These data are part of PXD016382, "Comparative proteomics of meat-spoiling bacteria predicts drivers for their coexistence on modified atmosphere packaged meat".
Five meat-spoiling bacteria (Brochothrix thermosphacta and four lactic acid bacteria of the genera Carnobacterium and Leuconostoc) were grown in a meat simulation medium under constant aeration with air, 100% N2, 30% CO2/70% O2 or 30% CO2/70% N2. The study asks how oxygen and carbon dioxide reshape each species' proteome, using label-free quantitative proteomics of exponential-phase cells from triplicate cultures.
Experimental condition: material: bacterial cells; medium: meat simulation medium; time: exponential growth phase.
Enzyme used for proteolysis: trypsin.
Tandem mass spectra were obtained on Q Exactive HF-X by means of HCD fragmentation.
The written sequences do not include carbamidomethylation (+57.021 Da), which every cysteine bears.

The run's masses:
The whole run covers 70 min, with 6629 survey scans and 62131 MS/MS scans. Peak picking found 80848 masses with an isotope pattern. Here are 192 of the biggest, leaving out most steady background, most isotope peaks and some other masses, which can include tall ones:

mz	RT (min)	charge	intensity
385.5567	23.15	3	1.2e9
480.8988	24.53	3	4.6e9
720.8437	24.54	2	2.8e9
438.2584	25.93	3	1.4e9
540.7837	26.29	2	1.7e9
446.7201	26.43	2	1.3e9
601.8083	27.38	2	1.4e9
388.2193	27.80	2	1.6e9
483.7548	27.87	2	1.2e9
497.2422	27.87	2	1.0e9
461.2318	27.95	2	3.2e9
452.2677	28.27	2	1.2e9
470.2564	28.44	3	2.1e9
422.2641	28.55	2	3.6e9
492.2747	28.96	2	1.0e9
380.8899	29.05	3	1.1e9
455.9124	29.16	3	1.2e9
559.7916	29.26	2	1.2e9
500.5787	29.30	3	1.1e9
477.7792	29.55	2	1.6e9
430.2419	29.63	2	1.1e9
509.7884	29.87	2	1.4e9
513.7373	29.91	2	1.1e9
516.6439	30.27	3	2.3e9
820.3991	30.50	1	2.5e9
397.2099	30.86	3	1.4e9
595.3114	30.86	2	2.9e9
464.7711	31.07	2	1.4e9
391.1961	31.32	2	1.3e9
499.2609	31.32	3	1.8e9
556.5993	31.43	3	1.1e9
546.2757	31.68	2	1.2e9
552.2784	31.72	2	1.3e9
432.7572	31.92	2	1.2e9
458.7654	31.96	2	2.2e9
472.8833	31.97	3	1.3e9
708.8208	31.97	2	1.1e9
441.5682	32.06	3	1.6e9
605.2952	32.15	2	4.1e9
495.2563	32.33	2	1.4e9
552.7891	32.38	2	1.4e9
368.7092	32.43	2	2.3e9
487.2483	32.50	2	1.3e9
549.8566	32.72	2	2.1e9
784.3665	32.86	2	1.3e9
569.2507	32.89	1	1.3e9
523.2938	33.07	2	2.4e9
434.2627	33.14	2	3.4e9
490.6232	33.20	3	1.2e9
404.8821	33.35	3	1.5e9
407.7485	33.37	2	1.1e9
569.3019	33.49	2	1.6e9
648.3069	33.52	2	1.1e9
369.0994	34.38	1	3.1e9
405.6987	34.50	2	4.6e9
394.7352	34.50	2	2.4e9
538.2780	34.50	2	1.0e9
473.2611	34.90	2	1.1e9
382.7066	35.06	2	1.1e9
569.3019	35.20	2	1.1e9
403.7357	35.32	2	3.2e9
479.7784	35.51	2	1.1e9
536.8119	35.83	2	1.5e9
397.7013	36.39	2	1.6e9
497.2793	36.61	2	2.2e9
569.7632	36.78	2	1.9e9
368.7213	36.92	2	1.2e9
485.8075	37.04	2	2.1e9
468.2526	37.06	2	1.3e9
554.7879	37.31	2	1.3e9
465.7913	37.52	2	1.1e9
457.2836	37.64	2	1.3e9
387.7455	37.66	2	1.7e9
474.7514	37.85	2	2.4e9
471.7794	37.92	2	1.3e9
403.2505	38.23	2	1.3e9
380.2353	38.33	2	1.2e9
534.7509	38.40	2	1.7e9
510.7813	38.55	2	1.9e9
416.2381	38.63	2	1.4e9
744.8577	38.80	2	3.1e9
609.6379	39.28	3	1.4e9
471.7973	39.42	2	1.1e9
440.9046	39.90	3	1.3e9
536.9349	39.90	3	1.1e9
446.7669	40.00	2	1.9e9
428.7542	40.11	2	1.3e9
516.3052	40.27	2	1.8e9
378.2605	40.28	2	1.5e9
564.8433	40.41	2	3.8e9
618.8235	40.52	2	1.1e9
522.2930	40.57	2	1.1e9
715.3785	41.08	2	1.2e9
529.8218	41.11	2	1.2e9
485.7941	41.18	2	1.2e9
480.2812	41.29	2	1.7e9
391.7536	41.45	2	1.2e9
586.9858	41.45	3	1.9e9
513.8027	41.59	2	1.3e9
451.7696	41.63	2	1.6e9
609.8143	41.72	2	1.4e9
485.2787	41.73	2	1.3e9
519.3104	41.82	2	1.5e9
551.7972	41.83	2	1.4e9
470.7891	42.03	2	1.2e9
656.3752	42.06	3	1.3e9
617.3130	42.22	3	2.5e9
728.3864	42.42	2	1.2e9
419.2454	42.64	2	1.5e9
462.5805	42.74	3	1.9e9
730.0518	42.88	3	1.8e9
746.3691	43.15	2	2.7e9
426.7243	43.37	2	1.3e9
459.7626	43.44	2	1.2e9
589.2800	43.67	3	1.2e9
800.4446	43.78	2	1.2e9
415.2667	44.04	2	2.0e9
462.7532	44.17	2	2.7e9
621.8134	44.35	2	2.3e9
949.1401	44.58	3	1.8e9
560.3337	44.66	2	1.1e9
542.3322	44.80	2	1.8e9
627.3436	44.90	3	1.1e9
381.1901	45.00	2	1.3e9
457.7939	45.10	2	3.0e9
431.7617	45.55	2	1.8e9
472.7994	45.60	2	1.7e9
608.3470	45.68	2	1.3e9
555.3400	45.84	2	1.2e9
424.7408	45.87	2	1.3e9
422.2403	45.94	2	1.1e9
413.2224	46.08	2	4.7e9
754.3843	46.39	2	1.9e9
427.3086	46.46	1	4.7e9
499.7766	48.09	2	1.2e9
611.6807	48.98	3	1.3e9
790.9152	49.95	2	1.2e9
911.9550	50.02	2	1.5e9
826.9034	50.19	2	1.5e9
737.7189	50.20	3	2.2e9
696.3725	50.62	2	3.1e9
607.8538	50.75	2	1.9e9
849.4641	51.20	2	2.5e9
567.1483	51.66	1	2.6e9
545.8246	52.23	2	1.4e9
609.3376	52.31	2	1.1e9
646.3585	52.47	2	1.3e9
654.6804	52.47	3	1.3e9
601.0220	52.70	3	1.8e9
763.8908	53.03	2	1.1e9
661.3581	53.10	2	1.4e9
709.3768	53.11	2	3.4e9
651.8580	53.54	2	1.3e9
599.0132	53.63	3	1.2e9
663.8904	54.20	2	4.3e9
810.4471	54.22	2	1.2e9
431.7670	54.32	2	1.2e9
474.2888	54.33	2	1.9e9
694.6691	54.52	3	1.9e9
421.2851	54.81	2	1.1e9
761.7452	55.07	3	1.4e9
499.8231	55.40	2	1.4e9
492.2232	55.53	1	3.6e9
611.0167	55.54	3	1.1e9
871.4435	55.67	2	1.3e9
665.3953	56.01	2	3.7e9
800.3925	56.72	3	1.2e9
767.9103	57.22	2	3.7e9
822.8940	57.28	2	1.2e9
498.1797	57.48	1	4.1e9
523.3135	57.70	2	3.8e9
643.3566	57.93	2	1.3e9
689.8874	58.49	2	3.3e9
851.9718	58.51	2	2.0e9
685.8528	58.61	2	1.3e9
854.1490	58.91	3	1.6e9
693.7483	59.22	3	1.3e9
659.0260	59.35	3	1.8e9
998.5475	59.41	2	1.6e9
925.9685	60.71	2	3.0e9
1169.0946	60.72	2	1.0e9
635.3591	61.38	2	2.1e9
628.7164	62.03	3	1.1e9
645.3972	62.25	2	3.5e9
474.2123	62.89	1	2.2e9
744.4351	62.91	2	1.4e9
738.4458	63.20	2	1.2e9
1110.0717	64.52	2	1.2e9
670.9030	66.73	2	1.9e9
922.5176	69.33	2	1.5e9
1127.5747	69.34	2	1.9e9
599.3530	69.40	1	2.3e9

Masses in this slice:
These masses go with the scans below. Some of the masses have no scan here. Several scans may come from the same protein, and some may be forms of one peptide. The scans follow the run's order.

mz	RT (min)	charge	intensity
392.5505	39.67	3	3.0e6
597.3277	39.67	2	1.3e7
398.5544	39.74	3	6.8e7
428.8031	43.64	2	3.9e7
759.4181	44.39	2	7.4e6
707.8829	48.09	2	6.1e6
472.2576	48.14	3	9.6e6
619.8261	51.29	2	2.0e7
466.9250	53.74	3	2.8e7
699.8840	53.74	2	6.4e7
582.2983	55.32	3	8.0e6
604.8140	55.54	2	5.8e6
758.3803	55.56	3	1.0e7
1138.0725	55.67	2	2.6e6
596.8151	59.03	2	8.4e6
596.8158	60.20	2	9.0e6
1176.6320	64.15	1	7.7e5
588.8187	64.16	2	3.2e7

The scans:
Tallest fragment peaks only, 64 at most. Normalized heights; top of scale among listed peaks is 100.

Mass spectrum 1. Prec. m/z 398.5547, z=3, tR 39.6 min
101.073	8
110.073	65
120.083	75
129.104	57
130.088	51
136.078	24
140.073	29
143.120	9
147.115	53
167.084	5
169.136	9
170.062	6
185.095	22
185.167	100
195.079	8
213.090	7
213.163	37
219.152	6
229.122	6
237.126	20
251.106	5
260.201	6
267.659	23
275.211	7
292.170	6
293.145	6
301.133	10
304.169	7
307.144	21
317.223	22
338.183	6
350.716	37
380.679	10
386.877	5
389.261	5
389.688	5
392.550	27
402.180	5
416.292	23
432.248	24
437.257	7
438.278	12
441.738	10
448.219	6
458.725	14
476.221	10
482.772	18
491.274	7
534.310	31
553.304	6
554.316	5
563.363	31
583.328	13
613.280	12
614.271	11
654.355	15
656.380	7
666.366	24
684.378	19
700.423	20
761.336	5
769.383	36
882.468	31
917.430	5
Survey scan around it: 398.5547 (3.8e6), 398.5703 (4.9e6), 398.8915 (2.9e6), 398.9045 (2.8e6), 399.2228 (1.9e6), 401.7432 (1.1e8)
Matches: {"QTTYHFVGIK": "99%"}
From: UDP-N-acetylmuramate--L-alanine ligase (murC, A0AAW9K8G0)
Labelled peaks:
| m/z | ion |
|---|---|
| 120.083 | imm(F) |
| 110.073 | imm(H) |
| 129.104 | y1-H2O |
| 147.115 | y1 |
| 130.088 | y1-NH3 |
| 350.716 | y6++ |
| 563.363 | y5 |
| 392.550 | prec-H2O+++ |
| 136.078 | imm(Y) |
| 432.248 | y7++ |
| 416.292 | y4 |
| 317.223 | y3 |
| 307.144 | b5-H2O++ |
| 700.423 | y6 |
| 482.772 | y8++ |
| 458.725 | b8-H2O++ |
| 613.280 | b5-H2O |
| 614.271 | b5-NH3 |
| 476.221 | b4-H2O |
| 380.679 | b6-H2O++ |
| 301.133 | internal-YH |
| 101.073 | a1 |
| 304.169 | internal-FVG |
| 213.090 | b2-NH3 |
| 260.201 | y2 |
| 917.430 | b8-NH3 |
| 389.688 | b6++ |
| 402.180 | internal-TYH |
| 761.336 | b6-NH3 |
Looks chimeric with: VLVLDTDYKK/3 at m/z 398.57, with b2 213.163, y2 275.211, y3 438.278, y4 553.304, y5 654.355, y6 769.383, y7 882.468

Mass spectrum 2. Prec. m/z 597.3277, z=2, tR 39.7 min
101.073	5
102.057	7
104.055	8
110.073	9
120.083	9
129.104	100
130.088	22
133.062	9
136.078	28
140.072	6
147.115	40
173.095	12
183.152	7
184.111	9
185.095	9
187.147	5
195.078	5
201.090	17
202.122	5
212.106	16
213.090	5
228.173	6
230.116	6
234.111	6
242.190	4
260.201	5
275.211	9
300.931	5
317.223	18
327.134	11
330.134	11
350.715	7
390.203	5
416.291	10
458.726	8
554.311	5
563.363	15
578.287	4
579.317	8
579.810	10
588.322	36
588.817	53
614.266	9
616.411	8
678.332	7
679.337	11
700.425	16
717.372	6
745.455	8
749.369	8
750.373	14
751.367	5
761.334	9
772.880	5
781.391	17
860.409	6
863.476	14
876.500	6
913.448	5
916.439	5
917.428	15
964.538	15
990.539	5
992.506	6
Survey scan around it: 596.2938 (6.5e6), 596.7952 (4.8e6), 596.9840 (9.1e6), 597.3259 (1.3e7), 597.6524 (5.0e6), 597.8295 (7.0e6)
Same neutral mass as scan 1, in a different charge state and at about the same time. Recurring here: that scan's y1, y2, y3, y4, y5, y6 and y6++.
Matches: {"QTTYHFVGIK": "99%"}
From: UDP-N-acetylmuramate--L-alanine ligase (murC, A0AAW9K8G0)
Labelled peaks:
| m/z | ion |
|---|---|
| 129.104 | y1-H2O |
| 588.817 | prec-NH3++ |
| 147.115 | y1 |
| 588.322 | prec-H2O++ |
| 136.078 | imm(Y) |
| 130.088 | y1-NH3 |
| 317.223 | y3 |
| 212.106 | b2-H2O |
| 700.425 | y6 |
| 563.363 | y5 |
| 964.538 | y8 |
| 917.428 | b8-NH3 |
| 416.291 | y4 |
| 120.083 | imm(F) |
| 110.073 | imm(H) |
| 614.266 | b5-NH3 |
| 761.334 | b6-NH3 |
| 458.726 | b8-H2O++ |
| 350.715 | y6++ |
| 230.116 | b2 |
| 860.409 | b7-NH3 |
| 101.073 | a1 |
| 916.439 | b8-H2O |
| 202.122 | a2 |
| 213.090 | b2-NH3 |
| 260.201 | y2 |
| 242.190 | y2-H2O |
Looks chimeric with: KVPNDSSANMEDILKK/3 at m/z 596.99, with b2 228.173, y2 275.211, y5 616.411, y6 745.455, y7 876.500, b9 913.448, y8 990.539

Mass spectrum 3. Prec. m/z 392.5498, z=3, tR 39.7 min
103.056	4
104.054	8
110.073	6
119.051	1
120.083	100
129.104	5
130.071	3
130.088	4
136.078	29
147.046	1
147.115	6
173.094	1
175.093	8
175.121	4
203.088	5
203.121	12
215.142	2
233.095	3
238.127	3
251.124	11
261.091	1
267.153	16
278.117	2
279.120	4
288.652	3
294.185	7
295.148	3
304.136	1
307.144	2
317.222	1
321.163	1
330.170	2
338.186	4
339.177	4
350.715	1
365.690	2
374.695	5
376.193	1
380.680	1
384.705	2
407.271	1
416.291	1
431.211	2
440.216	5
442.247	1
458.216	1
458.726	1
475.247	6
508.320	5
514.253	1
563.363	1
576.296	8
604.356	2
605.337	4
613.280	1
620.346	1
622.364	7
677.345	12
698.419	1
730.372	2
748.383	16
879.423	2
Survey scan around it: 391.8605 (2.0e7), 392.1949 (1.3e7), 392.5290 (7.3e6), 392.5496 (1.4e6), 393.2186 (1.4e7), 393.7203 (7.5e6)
Matches: {"QT(-18.01)TYHFVGIK": "35%", "QTT(-18.01)YHFVGIK": "35%"}
The site of the modification is ambiguous.
From: UDP-N-acetylmuramate--L-alanine ligase (murC, A0AAW9K8G0), if the peptide is right
Labelled peaks under the best match:
| m/z | ion |
|---|---|
| 120.083 | imm(F) |
| 136.078 | imm(Y) |
| 110.073 | imm(H) |
| 147.115 | y1 |
| 129.104 | y1-H2O |
| 130.088 | y1-NH3 |
| 307.144 | b5++ |
| 613.280 | b5 |
| 458.726 | b8++ |
| 563.363 | y5 |
| 317.222 | y3 |
| 380.680 | b6++ |
| 350.715 | y6++ |
| 416.291 | y4 |

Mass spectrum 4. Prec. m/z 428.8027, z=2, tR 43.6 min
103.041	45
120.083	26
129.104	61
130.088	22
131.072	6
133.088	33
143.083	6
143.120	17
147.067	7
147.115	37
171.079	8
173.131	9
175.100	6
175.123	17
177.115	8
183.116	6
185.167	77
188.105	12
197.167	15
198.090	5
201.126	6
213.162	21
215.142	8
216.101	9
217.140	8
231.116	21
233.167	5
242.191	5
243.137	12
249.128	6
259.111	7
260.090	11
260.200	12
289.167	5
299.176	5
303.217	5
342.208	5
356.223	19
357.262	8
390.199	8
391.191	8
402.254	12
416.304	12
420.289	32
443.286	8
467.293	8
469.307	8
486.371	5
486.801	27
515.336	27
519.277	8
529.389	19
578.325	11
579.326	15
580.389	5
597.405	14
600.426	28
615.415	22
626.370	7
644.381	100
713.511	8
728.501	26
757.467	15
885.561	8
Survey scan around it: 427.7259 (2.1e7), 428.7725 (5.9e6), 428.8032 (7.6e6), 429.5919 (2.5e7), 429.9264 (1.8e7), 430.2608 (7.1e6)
Matches: {"KIELLIK": "95%"}
From: Valine--tRNA ligase (valS, A0AAW9KDL0)
Labelled peaks:
| m/z | ion |
|---|---|
| 129.104 | y1-H2O |
| 147.115 | y1 |
| 420.289 | prec-NH3++ |
| 728.501 | y6 |
| 130.088 | y1-NH3 |
| 615.415 | y5 |
| 597.405 | b5 |
| 260.200 | y2 |
| 467.293 | b4-NH3 |
| 486.371 | y4 |
| 242.191 | b2 |
Looks chimeric with: NTVSGDIALLKR/3 at m/z 429.59, with y1 175.123, b2 216.101, y2 303.217, y3 416.304, y4 529.389, y5 600.426, y6 713.511, y8 885.561

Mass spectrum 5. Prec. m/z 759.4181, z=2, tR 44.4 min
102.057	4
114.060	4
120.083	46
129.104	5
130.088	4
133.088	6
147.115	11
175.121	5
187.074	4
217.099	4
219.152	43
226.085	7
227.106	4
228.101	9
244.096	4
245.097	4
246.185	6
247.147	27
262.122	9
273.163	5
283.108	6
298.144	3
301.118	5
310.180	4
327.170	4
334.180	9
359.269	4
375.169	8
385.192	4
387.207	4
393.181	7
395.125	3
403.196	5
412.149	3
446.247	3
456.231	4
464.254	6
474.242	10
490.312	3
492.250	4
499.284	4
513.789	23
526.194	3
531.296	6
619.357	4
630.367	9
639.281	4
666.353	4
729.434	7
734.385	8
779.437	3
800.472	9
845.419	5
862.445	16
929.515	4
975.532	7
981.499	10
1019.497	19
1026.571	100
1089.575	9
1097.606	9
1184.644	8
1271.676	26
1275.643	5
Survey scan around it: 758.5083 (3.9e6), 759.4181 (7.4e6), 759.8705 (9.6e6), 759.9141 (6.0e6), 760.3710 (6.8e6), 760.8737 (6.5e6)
Matches: {"FVSSAPEAVVQVER": "90%"}
From: Valine--tRNA ligase (valS, A0AAW9KDL0)
Labelled peaks:
| m/z | ion |
|---|---|
| 1026.571 | y9 |
| 120.083 | imm(F) |
| 219.152 | a2 |
| 247.147 | b2 |
| 1271.676 | y12 |
| 513.789 | y9++ |
| 474.242 | b5-H2O |
| 800.472 | y7 |
| 1097.606 | y10 |
| 334.180 | b3 |
| 630.367 | y5 |
| 1184.644 | y11 |
| 729.434 | y6 |
| 464.254 | a5 |
| 531.296 | y4 |
| 175.121 | y1 |
| 929.515 | y8 |
| 492.250 | b5 |
| 227.106 | internal-PE |
| 102.057 | imm(E) |
| 298.144 | internal-APE |

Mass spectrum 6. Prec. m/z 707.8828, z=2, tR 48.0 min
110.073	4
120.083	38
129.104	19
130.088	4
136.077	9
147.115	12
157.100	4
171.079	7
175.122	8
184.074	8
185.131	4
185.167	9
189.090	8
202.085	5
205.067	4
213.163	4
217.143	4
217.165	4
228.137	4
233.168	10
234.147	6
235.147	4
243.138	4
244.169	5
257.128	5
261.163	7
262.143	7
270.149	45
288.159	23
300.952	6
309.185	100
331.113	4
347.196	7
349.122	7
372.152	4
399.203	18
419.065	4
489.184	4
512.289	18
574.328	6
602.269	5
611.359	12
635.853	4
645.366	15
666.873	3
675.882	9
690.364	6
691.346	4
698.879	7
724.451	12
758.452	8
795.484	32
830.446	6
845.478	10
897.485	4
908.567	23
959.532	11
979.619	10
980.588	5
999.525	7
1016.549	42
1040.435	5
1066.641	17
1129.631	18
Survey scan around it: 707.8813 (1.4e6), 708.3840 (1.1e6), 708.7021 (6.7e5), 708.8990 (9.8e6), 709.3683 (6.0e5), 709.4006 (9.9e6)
Matches: {"GSGM(+15.99)SALALVLHDK": "99%"}
From: UDP-N-acetylmuramate--L-alanine ligase (murC, A0AAW9K8G0)
Labelled peaks:
| m/z | ion |
|---|---|
| 1016.549 | b11 |
| 795.484 | y7 |
| 908.567 | y8 |
| 129.104 | y1-H2O |
| 512.289 | y4 |
| 399.203 | y3 |
| 1066.641 | y10 |
| 147.115 | y1 |
| 611.359 | y5 |
| 724.451 | y6 |
| 675.882 | prec-CH4SO++ |
| 184.074 | b3-H2O |
| 349.122 | b4 |
| 698.879 | prec-H2O++ |
| 262.143 | y2 |
| 202.085 | b3 |
| 602.269 | b7-H2O |
| 130.088 | y1-NH3 |
| 489.184 | b6-H2O |
| 110.073 | imm(H) |
| 331.113 | b4-H2O |
| 635.853 | y12++ |

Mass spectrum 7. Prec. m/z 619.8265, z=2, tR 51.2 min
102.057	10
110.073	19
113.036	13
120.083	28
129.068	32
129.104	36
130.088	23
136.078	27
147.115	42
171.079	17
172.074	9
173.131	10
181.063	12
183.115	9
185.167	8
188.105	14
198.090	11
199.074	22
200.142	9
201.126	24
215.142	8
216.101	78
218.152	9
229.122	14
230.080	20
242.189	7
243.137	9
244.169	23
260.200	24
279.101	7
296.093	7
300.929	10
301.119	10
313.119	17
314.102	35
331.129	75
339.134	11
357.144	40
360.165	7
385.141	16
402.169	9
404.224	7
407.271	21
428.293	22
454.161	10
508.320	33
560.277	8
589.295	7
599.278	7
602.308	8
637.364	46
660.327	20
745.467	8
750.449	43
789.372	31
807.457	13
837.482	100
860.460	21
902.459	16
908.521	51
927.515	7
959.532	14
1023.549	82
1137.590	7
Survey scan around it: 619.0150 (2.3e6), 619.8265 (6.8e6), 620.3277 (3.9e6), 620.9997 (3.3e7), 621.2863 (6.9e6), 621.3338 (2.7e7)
Matches: {"TNDASIETFLK": "99%"}
From: Valine--tRNA ligase (valS, A0AAW9KDL0)
Labelled peaks:
| m/z | ion |
|---|---|
| 837.482 | y7 |
| 1023.549 | y9 |
| 216.101 | b2 |
| 331.129 | b3 |
| 908.521 | y8 |
| 637.364 | y5 |
| 750.449 | y6 |
| 147.115 | y1 |
| 129.104 | y1-H2O |
| 314.102 | b3-NH3 |
| 508.320 | y4 |
| 120.083 | imm(F) |
| 201.126 | internal-SI |
| 260.200 | y2 |
| 130.088 | y1-NH3 |
| 199.074 | b2-NH3 |
| 407.271 | y3 |
| 230.080 | internal-ND |
| 313.119 | b3-H2O |
| 385.141 | b4-NH3 |
| 188.105 | a2 |
| 198.090 | b2-H2O |
| 301.119 | internal-NDA |
| 102.057 | imm(E) |
| 173.131 | internal-SI-CO |
| 183.115 | internal-SI-H2O |
| 402.169 | b4 |
| 243.137 | internal-IE |
| 215.142 | internal-IE-CO |
| 1137.590 | y10 |
| 242.189 | y2-H2O |

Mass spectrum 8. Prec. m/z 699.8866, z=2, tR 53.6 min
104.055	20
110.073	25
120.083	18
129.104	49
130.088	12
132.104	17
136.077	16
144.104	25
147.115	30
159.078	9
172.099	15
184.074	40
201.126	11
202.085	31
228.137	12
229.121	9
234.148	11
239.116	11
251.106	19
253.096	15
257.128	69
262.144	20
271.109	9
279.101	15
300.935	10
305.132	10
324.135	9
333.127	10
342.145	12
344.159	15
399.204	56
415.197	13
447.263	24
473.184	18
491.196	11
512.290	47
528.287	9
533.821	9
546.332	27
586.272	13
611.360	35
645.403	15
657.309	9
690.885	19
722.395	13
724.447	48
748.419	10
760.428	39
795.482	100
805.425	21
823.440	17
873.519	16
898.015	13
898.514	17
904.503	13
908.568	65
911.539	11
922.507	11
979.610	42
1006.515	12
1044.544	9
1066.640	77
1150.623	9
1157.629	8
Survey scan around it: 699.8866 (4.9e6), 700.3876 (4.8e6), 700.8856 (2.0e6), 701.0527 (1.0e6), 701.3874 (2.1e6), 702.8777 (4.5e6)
Against scan 6, this peptide measures about 15.99 Da lighter. The peaks in common include that scan's y2, y3, y4, y5, y6, y7, y8 and y10. Moved by the same mass: scan 6's b4 to 333.127.
Matches: {"GSGMSALALVLHDK": "99%"}
From: UDP-N-acetylmuramate--L-alanine ligase (murC, A0AAW9K8G0)
Labelled peaks:
| m/z | ion |
|---|---|
| 795.482 | y7 |
| 1066.640 | y10 |
| 908.568 | y8 |
| 399.204 | y3 |
| 129.104 | y1-H2O |
| 724.447 | y6 |
| 512.290 | y4 |
| 979.610 | y9 |
| 184.074 | b3-H2O |
| 611.360 | y5 |
| 202.085 | b3 |
| 147.115 | y1 |
| 110.073 | imm(H) |
| 262.144 | y2 |
| 104.055 | imm(M) |
| 473.184 | b6-H2O |
| 253.096 | internal-HD |
| 586.272 | b7-H2O |
| 130.088 | y1-NH3 |
| 491.196 | b6 |
| 305.132 | a4 |
| 333.127 | b4 |
| 657.309 | b8-H2O |
| 533.821 | y10++ |
| 159.078 | internal-SA |

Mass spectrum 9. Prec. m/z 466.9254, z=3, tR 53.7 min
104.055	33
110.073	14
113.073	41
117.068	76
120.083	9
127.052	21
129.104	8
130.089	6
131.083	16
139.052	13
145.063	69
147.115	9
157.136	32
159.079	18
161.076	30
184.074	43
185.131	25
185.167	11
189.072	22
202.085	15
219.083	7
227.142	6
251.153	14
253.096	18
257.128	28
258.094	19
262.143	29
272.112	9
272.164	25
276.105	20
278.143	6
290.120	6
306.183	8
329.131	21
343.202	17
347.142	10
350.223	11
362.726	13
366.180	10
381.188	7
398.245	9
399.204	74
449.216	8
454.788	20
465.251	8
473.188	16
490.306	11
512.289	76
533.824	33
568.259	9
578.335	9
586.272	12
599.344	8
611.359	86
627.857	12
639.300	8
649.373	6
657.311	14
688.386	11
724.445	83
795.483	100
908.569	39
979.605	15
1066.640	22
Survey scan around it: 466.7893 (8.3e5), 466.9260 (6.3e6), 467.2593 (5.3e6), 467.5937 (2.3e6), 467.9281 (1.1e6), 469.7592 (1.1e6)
Same neutral mass as scan 8, in a different charge state and at about the same time. The peaks in common include that scan's y4, y5, y6, y7, y8, y9, y10 and y10++.
Matches: {"GSGMSALALVLHDK": "99%"}
From: UDP-N-acetylmuramate--L-alanine ligase (murC, A0AAW9K8G0)
Labelled peaks:
| m/z | ion |
|---|---|
| 795.483 | y7 |
| 611.359 | y5 |
| 724.445 | y6 |
| 117.068 | a2 |
| 512.289 | y4 |
| 399.204 | y3 |
| 145.063 | b2 |
| 184.074 | b3-H2O |
| 908.569 | y8 |
| 533.824 | y10++ |
| 104.055 | imm(M) |
| 157.136 | internal-AL-CO |
| 161.076 | internal-GM-CO |
| 262.143 | y2 |
| 185.131 | internal-AL |
| 272.164 | internal-SAL |
| 189.072 | internal-GM |
| 1066.640 | y10 |
| 127.052 | b2-H2O |
| 454.788 | y8++ |
| 276.105 | internal-SGM |
| 258.094 | internal-SGM-H2O |
| 253.096 | internal-HD |
| 159.079 | internal-SA |
| 343.202 | internal-SALA |
| 473.188 | b6-H2O |
| 131.083 | internal-SA-CO |
| 979.605 | y9 |
| 202.085 | b3 |
| 657.311 | b8-H2O |
| 251.153 | internal-LH |
| 110.073 | imm(H) |
| 362.726 | y6++ |
| 586.272 | b7-H2O |
| 627.857 | y12++ |
| 490.306 | y9++ |
| 350.223 | internal-VLH |
| 347.142 | internal-GMSA |
| 366.180 | internal-LHD |
| 147.115 | y1 |
| 398.245 | y7++ |
| 272.112 | internal-MSA-H2O |
| 599.344 | y11++ |
| 129.104 | y1-H2O |
| 465.251 | internal-VLHD |
| 306.183 | y5++ |
| 219.083 | internal-MS |
| 290.120 | internal-MSA |
| 130.089 | y1-NH3 |

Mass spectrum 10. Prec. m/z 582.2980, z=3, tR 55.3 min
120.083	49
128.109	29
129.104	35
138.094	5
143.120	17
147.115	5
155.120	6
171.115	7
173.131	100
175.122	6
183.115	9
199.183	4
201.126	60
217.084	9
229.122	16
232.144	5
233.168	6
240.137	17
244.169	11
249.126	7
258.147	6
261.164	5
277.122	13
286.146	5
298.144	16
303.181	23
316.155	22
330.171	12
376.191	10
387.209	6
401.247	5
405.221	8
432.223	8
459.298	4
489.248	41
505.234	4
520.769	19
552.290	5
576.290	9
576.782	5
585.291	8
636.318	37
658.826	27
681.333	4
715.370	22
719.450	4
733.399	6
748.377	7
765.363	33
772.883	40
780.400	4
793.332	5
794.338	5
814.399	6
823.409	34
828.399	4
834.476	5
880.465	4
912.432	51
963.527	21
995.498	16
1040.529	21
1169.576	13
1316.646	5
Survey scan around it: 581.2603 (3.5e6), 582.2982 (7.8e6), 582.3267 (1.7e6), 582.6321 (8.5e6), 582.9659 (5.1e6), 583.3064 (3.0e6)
Matches: {"VTDLFEKFEFGEAGR": "99%"}
From: Valine--tRNA ligase (valS, A0AAW9KDL0)
Labelled peaks:
| m/z | ion |
|---|---|
| 173.131 | a2 |
| 201.126 | b2 |
| 912.432 | y8 |
| 120.083 | imm(F) |
| 489.248 | y5 |
| 772.883 | y13++ |
| 636.318 | y6 |
| 823.409 | y14++ |
| 765.363 | y7 |
| 658.826 | y11++ |
| 303.181 | y3 |
| 316.155 | b3 |
| 715.370 | y12++ |
| 1040.529 | y9 |
| 520.769 | y9++ |
| 240.137 | internal-EK-H2O |
| 298.144 | b3-H2O |
| 229.122 | internal-DL |
| 1169.576 | y10 |
| 277.122 | internal-FE |
| 330.171 | internal-TDL |
| 376.191 | internal-DLF |
| 183.115 | b2-H2O |
| 217.084 | internal-TD |
| 576.290 | prec-H2O+++ |
| 585.291 | y10++ |
| 432.223 | y4 |
| 405.221 | internal-FEK |
| 249.126 | internal-FE-CO |
| 258.147 | internal-EK |
| 175.122 | y1 |
| 233.168 | internal-LF-CO |
| 814.399 | y14-H2O++ |
| 387.209 | internal-FEK-H2O |
| 552.290 | internal-FEKF |
| 1316.646 | y11 |
| 261.164 | internal-LF |
| 232.144 | y2 |
| 576.782 | y10-NH3++ |
| 505.234 | internal-DLFE |

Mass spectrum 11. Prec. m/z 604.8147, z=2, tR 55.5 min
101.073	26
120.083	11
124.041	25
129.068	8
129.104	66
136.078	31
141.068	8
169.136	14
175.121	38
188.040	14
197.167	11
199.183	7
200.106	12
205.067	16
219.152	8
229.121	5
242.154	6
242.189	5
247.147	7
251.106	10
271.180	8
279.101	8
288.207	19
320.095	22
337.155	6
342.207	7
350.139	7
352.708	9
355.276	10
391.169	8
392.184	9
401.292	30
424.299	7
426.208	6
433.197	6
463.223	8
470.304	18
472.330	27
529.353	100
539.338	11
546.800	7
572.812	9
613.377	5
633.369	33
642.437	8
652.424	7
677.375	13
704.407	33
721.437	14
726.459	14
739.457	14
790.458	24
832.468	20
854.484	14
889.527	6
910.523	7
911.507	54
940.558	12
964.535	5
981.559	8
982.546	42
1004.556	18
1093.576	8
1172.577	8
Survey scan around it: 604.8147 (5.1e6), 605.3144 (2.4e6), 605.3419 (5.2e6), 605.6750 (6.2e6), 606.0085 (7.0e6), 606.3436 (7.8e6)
Matches: {"GM(+15.99)DVLM(+15.99)ELIR": "99%"}
From: Valine--tRNA ligase (valS, A0AAW9KDL0)
Labelled peaks:
| m/z | ion |
|---|---|
| 175.121 | y1 |
| 401.292 | y3 |
| 790.458 | y6 |
| 320.095 | b3 |
| 288.207 | y2 |
| 1004.556 | y8 |
| 205.067 | b2 |
| 726.459 | y6-CH4SO |
| 677.375 | y5 |
| 940.558 | y8-CH4SO |
| 572.812 | prec-CH4SO++ |
| 141.068 | b2-CH4SO |
| 271.180 | y2-NH3 |
| 889.527 | y7 |
| 613.377 | y5-CH4SO |

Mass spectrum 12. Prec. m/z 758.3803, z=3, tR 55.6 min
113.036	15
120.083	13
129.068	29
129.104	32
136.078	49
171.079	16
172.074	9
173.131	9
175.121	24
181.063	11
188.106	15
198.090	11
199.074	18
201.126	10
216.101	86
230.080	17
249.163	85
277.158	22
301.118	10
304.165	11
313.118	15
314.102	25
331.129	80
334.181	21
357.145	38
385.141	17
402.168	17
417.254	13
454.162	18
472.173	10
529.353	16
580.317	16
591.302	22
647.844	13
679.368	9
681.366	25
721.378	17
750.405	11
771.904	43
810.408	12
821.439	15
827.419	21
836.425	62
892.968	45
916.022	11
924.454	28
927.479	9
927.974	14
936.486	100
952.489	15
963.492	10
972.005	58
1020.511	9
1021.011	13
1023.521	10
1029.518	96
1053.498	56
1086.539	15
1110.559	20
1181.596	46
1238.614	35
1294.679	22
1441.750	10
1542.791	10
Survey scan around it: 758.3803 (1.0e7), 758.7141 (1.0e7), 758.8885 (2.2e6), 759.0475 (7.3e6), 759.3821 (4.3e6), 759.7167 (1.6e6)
Compared with scan 7, the neutral mass is about 1034.48 Da heavier. Shared peaks include that scan's b2, b3 and b4. Shifted by that mass: that scan's y1 to 1181.596 (y9 here), y2 to 1294.679 (y10 here), y3 to 1441.750 (y11 here), y4 to 1542.791 (y12 here).
Matches: {"TNDASIETFLKENETYIER": "99%"}
From: Valine--tRNA ligase (valS, A0AAW9KDL0)
Labelled peaks:
| m/z | ion |
|---|---|
| 936.486 | y15++ |
| 1029.518 | y17++ |
| 216.101 | b2 |
| 331.129 | b3 |
| 836.425 | y13++ |
| 972.005 | y16++ |
| 1053.498 | y8 |
| 136.078 | imm(Y) |
| 1181.596 | y9 |
| 892.968 | y14++ |
| 771.904 | y12++ |
| 924.454 | y7 |
| 681.366 | y5 |
| 314.102 | b3-NH3 |
| 175.121 | y1 |
| 591.302 | y9++ |
| 1294.679 | y10 |
| 827.419 | y13-H2O++ |
| 199.074 | b2-NH3 |
| 230.080 | internal-ND |
| 385.141 | b4-NH3 |
| 402.168 | b4 |
| 721.378 | y11++ |
| 580.317 | y4 |
| 188.106 | a2 |
| 1086.539 | y18++ |
| 313.118 | b3-H2O |
| 927.974 | y15-NH3++ |
| 647.844 | y10++ |
| 1021.011 | y17-NH3++ |
| 120.083 | imm(F) |
| 417.254 | y3 |
| 810.408 | y6 |
| 198.090 | b2-H2O |
| 304.165 | y2 |
| 301.118 | internal-NDA |
| 1441.750 | y11 |
| 472.173 | b5-NH3 |
| 201.126 | internal-SI |
| 1542.791 | y12 |
| 963.492 | y16-NH3++ |
| 1020.511 | y17-H2O++ |
| 927.479 | y15-H2O++ |
| 173.131 | internal-SI-CO |
Looks chimeric with: YIGASAMAAWQFAK/2 at m/z 757.89, with b2 277.158, b3 334.181, y5 679.368, y6 750.405, y7 821.439, y8 952.489, y9 1023.521, y10 1110.559, y12 1238.614

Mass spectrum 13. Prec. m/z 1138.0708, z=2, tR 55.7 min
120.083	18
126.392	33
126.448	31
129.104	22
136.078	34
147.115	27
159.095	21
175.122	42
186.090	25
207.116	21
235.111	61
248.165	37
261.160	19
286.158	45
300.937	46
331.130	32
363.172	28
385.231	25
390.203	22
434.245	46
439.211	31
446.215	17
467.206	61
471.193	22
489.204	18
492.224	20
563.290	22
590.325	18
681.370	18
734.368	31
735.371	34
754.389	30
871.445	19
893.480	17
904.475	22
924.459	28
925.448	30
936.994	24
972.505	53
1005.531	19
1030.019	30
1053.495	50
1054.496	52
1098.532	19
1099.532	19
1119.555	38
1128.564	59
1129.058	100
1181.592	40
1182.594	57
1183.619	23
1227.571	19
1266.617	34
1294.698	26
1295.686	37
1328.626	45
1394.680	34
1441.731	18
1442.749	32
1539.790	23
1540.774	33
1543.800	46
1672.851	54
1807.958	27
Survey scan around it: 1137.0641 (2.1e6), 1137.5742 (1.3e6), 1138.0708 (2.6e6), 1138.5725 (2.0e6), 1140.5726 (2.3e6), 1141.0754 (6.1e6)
Matches: {"TNDASIETFLKEN(+0.98)ETYIER picked at isotope +1": "60%"}
From: Valine--tRNA ligase (valS, A0AAW9KDL0), if the peptide is right
Labelled peaks:
| m/z | ion |
|---|---|
| 175.122 | y1 |
| 136.078 | imm(Y) |
| 331.130 | b3 |
| 563.290 | y4-NH3 |
| 471.193 | b5-H2O |
| 489.204 | b5 |
| 120.083 | imm(F) |
| 681.370 | y5 |

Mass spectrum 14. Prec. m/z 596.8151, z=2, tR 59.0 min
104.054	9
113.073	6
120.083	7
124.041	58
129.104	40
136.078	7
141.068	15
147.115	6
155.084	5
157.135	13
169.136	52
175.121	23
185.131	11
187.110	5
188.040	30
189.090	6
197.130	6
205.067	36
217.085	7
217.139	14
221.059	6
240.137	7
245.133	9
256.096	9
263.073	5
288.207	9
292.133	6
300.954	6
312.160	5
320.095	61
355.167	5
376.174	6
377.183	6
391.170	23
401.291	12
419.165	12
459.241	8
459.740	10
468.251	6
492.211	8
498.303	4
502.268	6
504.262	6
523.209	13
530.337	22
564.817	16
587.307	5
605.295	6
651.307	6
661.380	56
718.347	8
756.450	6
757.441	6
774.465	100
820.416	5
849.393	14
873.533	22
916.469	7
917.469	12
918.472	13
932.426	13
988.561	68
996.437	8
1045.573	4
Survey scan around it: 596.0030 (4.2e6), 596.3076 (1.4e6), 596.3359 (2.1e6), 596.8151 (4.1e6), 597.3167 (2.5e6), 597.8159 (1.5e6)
Against scan 11, this peptide measures about 16.00 Da lighter. Shared peaks include scan 11's b2, b3, y1, y2 and y3. Shifted by that mass: scan 11's y5 to 661.380, y6 to 774.465, y7 to 873.533, y8 to 988.561.
Matches: {"GM(+15.99)DVLMELIR": "99%"}
From: Valine--tRNA ligase (valS, A0AAW9KDL0)
Labelled peaks:
| m/z | ion |
|---|---|
| 774.465 | y6 |
| 988.561 | y8 |
| 320.095 | b3 |
| 661.380 | y5 |
| 205.067 | b2 |
| 391.170 | a4 |
| 175.121 | y1 |
| 873.533 | y7 |
| 530.337 | y4 |
| 564.817 | prec-CH4SO++ |
| 141.068 | b2-CH4SO |
| 217.139 | internal-LM-CO |
| 419.165 | b4 |
| 401.291 | y3 |
| 256.096 | b3-CH4SO |
| 104.054 | imm(M) |
| 245.133 | internal-LM |
| 288.207 | y2 |
| 756.450 | y6-H2O |
| 468.251 | b5-CH4SO |
| 757.441 | y6-NH3 |
| 263.073 | internal-M(+15.99)D |
| 355.167 | b4-CH4SO |

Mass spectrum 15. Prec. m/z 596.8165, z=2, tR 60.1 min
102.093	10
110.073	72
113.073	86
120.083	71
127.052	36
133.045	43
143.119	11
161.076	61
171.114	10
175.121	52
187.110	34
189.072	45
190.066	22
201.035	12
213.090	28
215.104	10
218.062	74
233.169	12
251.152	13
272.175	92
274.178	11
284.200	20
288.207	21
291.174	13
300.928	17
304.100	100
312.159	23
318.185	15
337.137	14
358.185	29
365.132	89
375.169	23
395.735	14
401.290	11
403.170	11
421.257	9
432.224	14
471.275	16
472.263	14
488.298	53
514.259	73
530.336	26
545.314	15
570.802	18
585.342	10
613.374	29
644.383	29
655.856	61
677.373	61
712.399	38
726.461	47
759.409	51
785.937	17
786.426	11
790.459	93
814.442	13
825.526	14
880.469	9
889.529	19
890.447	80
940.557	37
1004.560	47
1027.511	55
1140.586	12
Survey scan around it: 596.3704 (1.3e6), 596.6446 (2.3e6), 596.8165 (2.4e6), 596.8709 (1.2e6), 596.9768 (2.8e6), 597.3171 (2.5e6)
Same precursor as scan 14. A modification may sit on another residue here, which would move the fragments between the two sites. Shared peaks include that scan's y1, y2, y3 and y4.
Matches: {"GMDVLM(+15.99)ELIR": "99%"}
From: Valine--tRNA ligase (valS, A0AAW9KDL0)
Labelled peaks:
| m/z | ion |
|---|---|
| 304.100 | b3 |
| 790.459 | y6 |
| 161.076 | a2 |
| 677.373 | y5 |
| 175.121 | y1 |
| 1004.560 | y8 |
| 726.461 | y6-CH4SO |
| 189.072 | b2 |
| 940.557 | y8-CH4SO |
| 613.374 | y5-CH4SO |
| 530.336 | y4 |
| 288.207 | y2 |
| 889.529 | y7 |
| 395.735 | y6++ |
| 825.526 | y7-CH4SO |
| 403.170 | b4 |
| 401.290 | y3 |

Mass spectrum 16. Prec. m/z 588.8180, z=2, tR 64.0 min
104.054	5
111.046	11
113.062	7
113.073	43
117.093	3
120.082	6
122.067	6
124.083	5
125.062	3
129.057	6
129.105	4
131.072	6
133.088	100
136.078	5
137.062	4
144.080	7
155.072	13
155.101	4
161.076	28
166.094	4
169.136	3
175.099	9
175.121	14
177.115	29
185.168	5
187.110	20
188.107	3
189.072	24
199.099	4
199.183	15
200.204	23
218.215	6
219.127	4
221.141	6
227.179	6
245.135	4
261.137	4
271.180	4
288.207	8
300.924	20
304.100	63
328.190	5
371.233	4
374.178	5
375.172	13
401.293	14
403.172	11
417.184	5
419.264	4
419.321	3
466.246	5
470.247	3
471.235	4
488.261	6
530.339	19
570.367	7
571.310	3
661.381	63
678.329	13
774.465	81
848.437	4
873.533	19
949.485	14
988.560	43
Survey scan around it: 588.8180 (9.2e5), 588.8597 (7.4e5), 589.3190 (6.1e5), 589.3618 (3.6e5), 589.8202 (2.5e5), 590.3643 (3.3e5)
Against scan 14, the neutral mass is about 15.99 Da lighter. Shared peaks include that scan's y1, y2, y3, y4, y5, y6, y7 and y8. Moved by the same mass: scan 14's b2 to 189.072, b3 to 304.100, b4 to 403.172.
Matches: {"GMDVLMELIR": "99%"}
From: Valine--tRNA ligase (valS, A0AAW9KDL0)
Labelled peaks:
| m/z | ion |
|---|---|
| 774.465 | y6 |
| 304.100 | b3 |
| 661.381 | y5 |
| 988.560 | y8 |
| 161.076 | a2 |
| 189.072 | b2 |
| 530.339 | y4 |
| 873.533 | y7 |
| 199.183 | internal-LI-CO |
| 401.293 | y3 |
| 175.121 | y1 |
| 403.172 | b4 |
| 288.207 | y2 |
| 227.179 | internal-LI |
| 374.178 | internal-LME |
| 104.054 | imm(M) |
| 328.190 | internal-DVL |
| 271.180 | y2-NH3 |
| 245.135 | internal-LM |

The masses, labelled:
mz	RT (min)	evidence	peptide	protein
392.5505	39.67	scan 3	QT(-18.01)TYHFVGIK (only a guess)	murC, if the peptide is right
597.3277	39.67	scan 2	QTTYHFVGIK	murC
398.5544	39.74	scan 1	QTTYHFVGIK	murC
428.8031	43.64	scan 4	KIELLIK	valS
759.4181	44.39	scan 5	FVSSAPEAVVQVER	valS
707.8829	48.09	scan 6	GSGM(+15.99)SALALVLHDK	murC
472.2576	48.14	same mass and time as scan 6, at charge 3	GSGM(+15.99)SALALVLHDK	murC
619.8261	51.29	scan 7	TNDASIETFLK	valS
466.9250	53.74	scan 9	GSGMSALALVLHDK	murC
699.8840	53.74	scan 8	GSGMSALALVLHDK	murC
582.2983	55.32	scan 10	VTDLFEKFEFGEAGR	valS
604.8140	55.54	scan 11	GM(+15.99)DVLM(+15.99)ELIR	valS
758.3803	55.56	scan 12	TNDASIETFLKENETYIER	valS
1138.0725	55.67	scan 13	TNDASIETFLKEN(+0.98)ETYIER picked at isotope +1 (uncertain)	valS, if the peptide is right
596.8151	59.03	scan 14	GM(+15.99)DVLMELIR	valS
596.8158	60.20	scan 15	GMDVLM(+15.99)ELIR	valS
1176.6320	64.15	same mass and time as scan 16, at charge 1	GMDVLMELIR	valS
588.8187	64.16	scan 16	GMDVLMELIR	valS

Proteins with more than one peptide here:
- Scans 1, 2, 6, 8 and 9: 2 peptides of UDP-N-acetylmuramate--L-alanine ligase (murC, A0AAW9K8G0). These scans cover residues 4-27 of its 443 residues. Scan 3 may belong here too.
- Scans 4, 5, 7, 10, 11, 12, 14, 15 and 16: 6 peptides of Valine--tRNA ligase (valS, A0AAW9KDL0). These scans cover residues 621-635, 725-734, 750-775 and 844-857 of its 881 residues. Scan 13 may belong here too.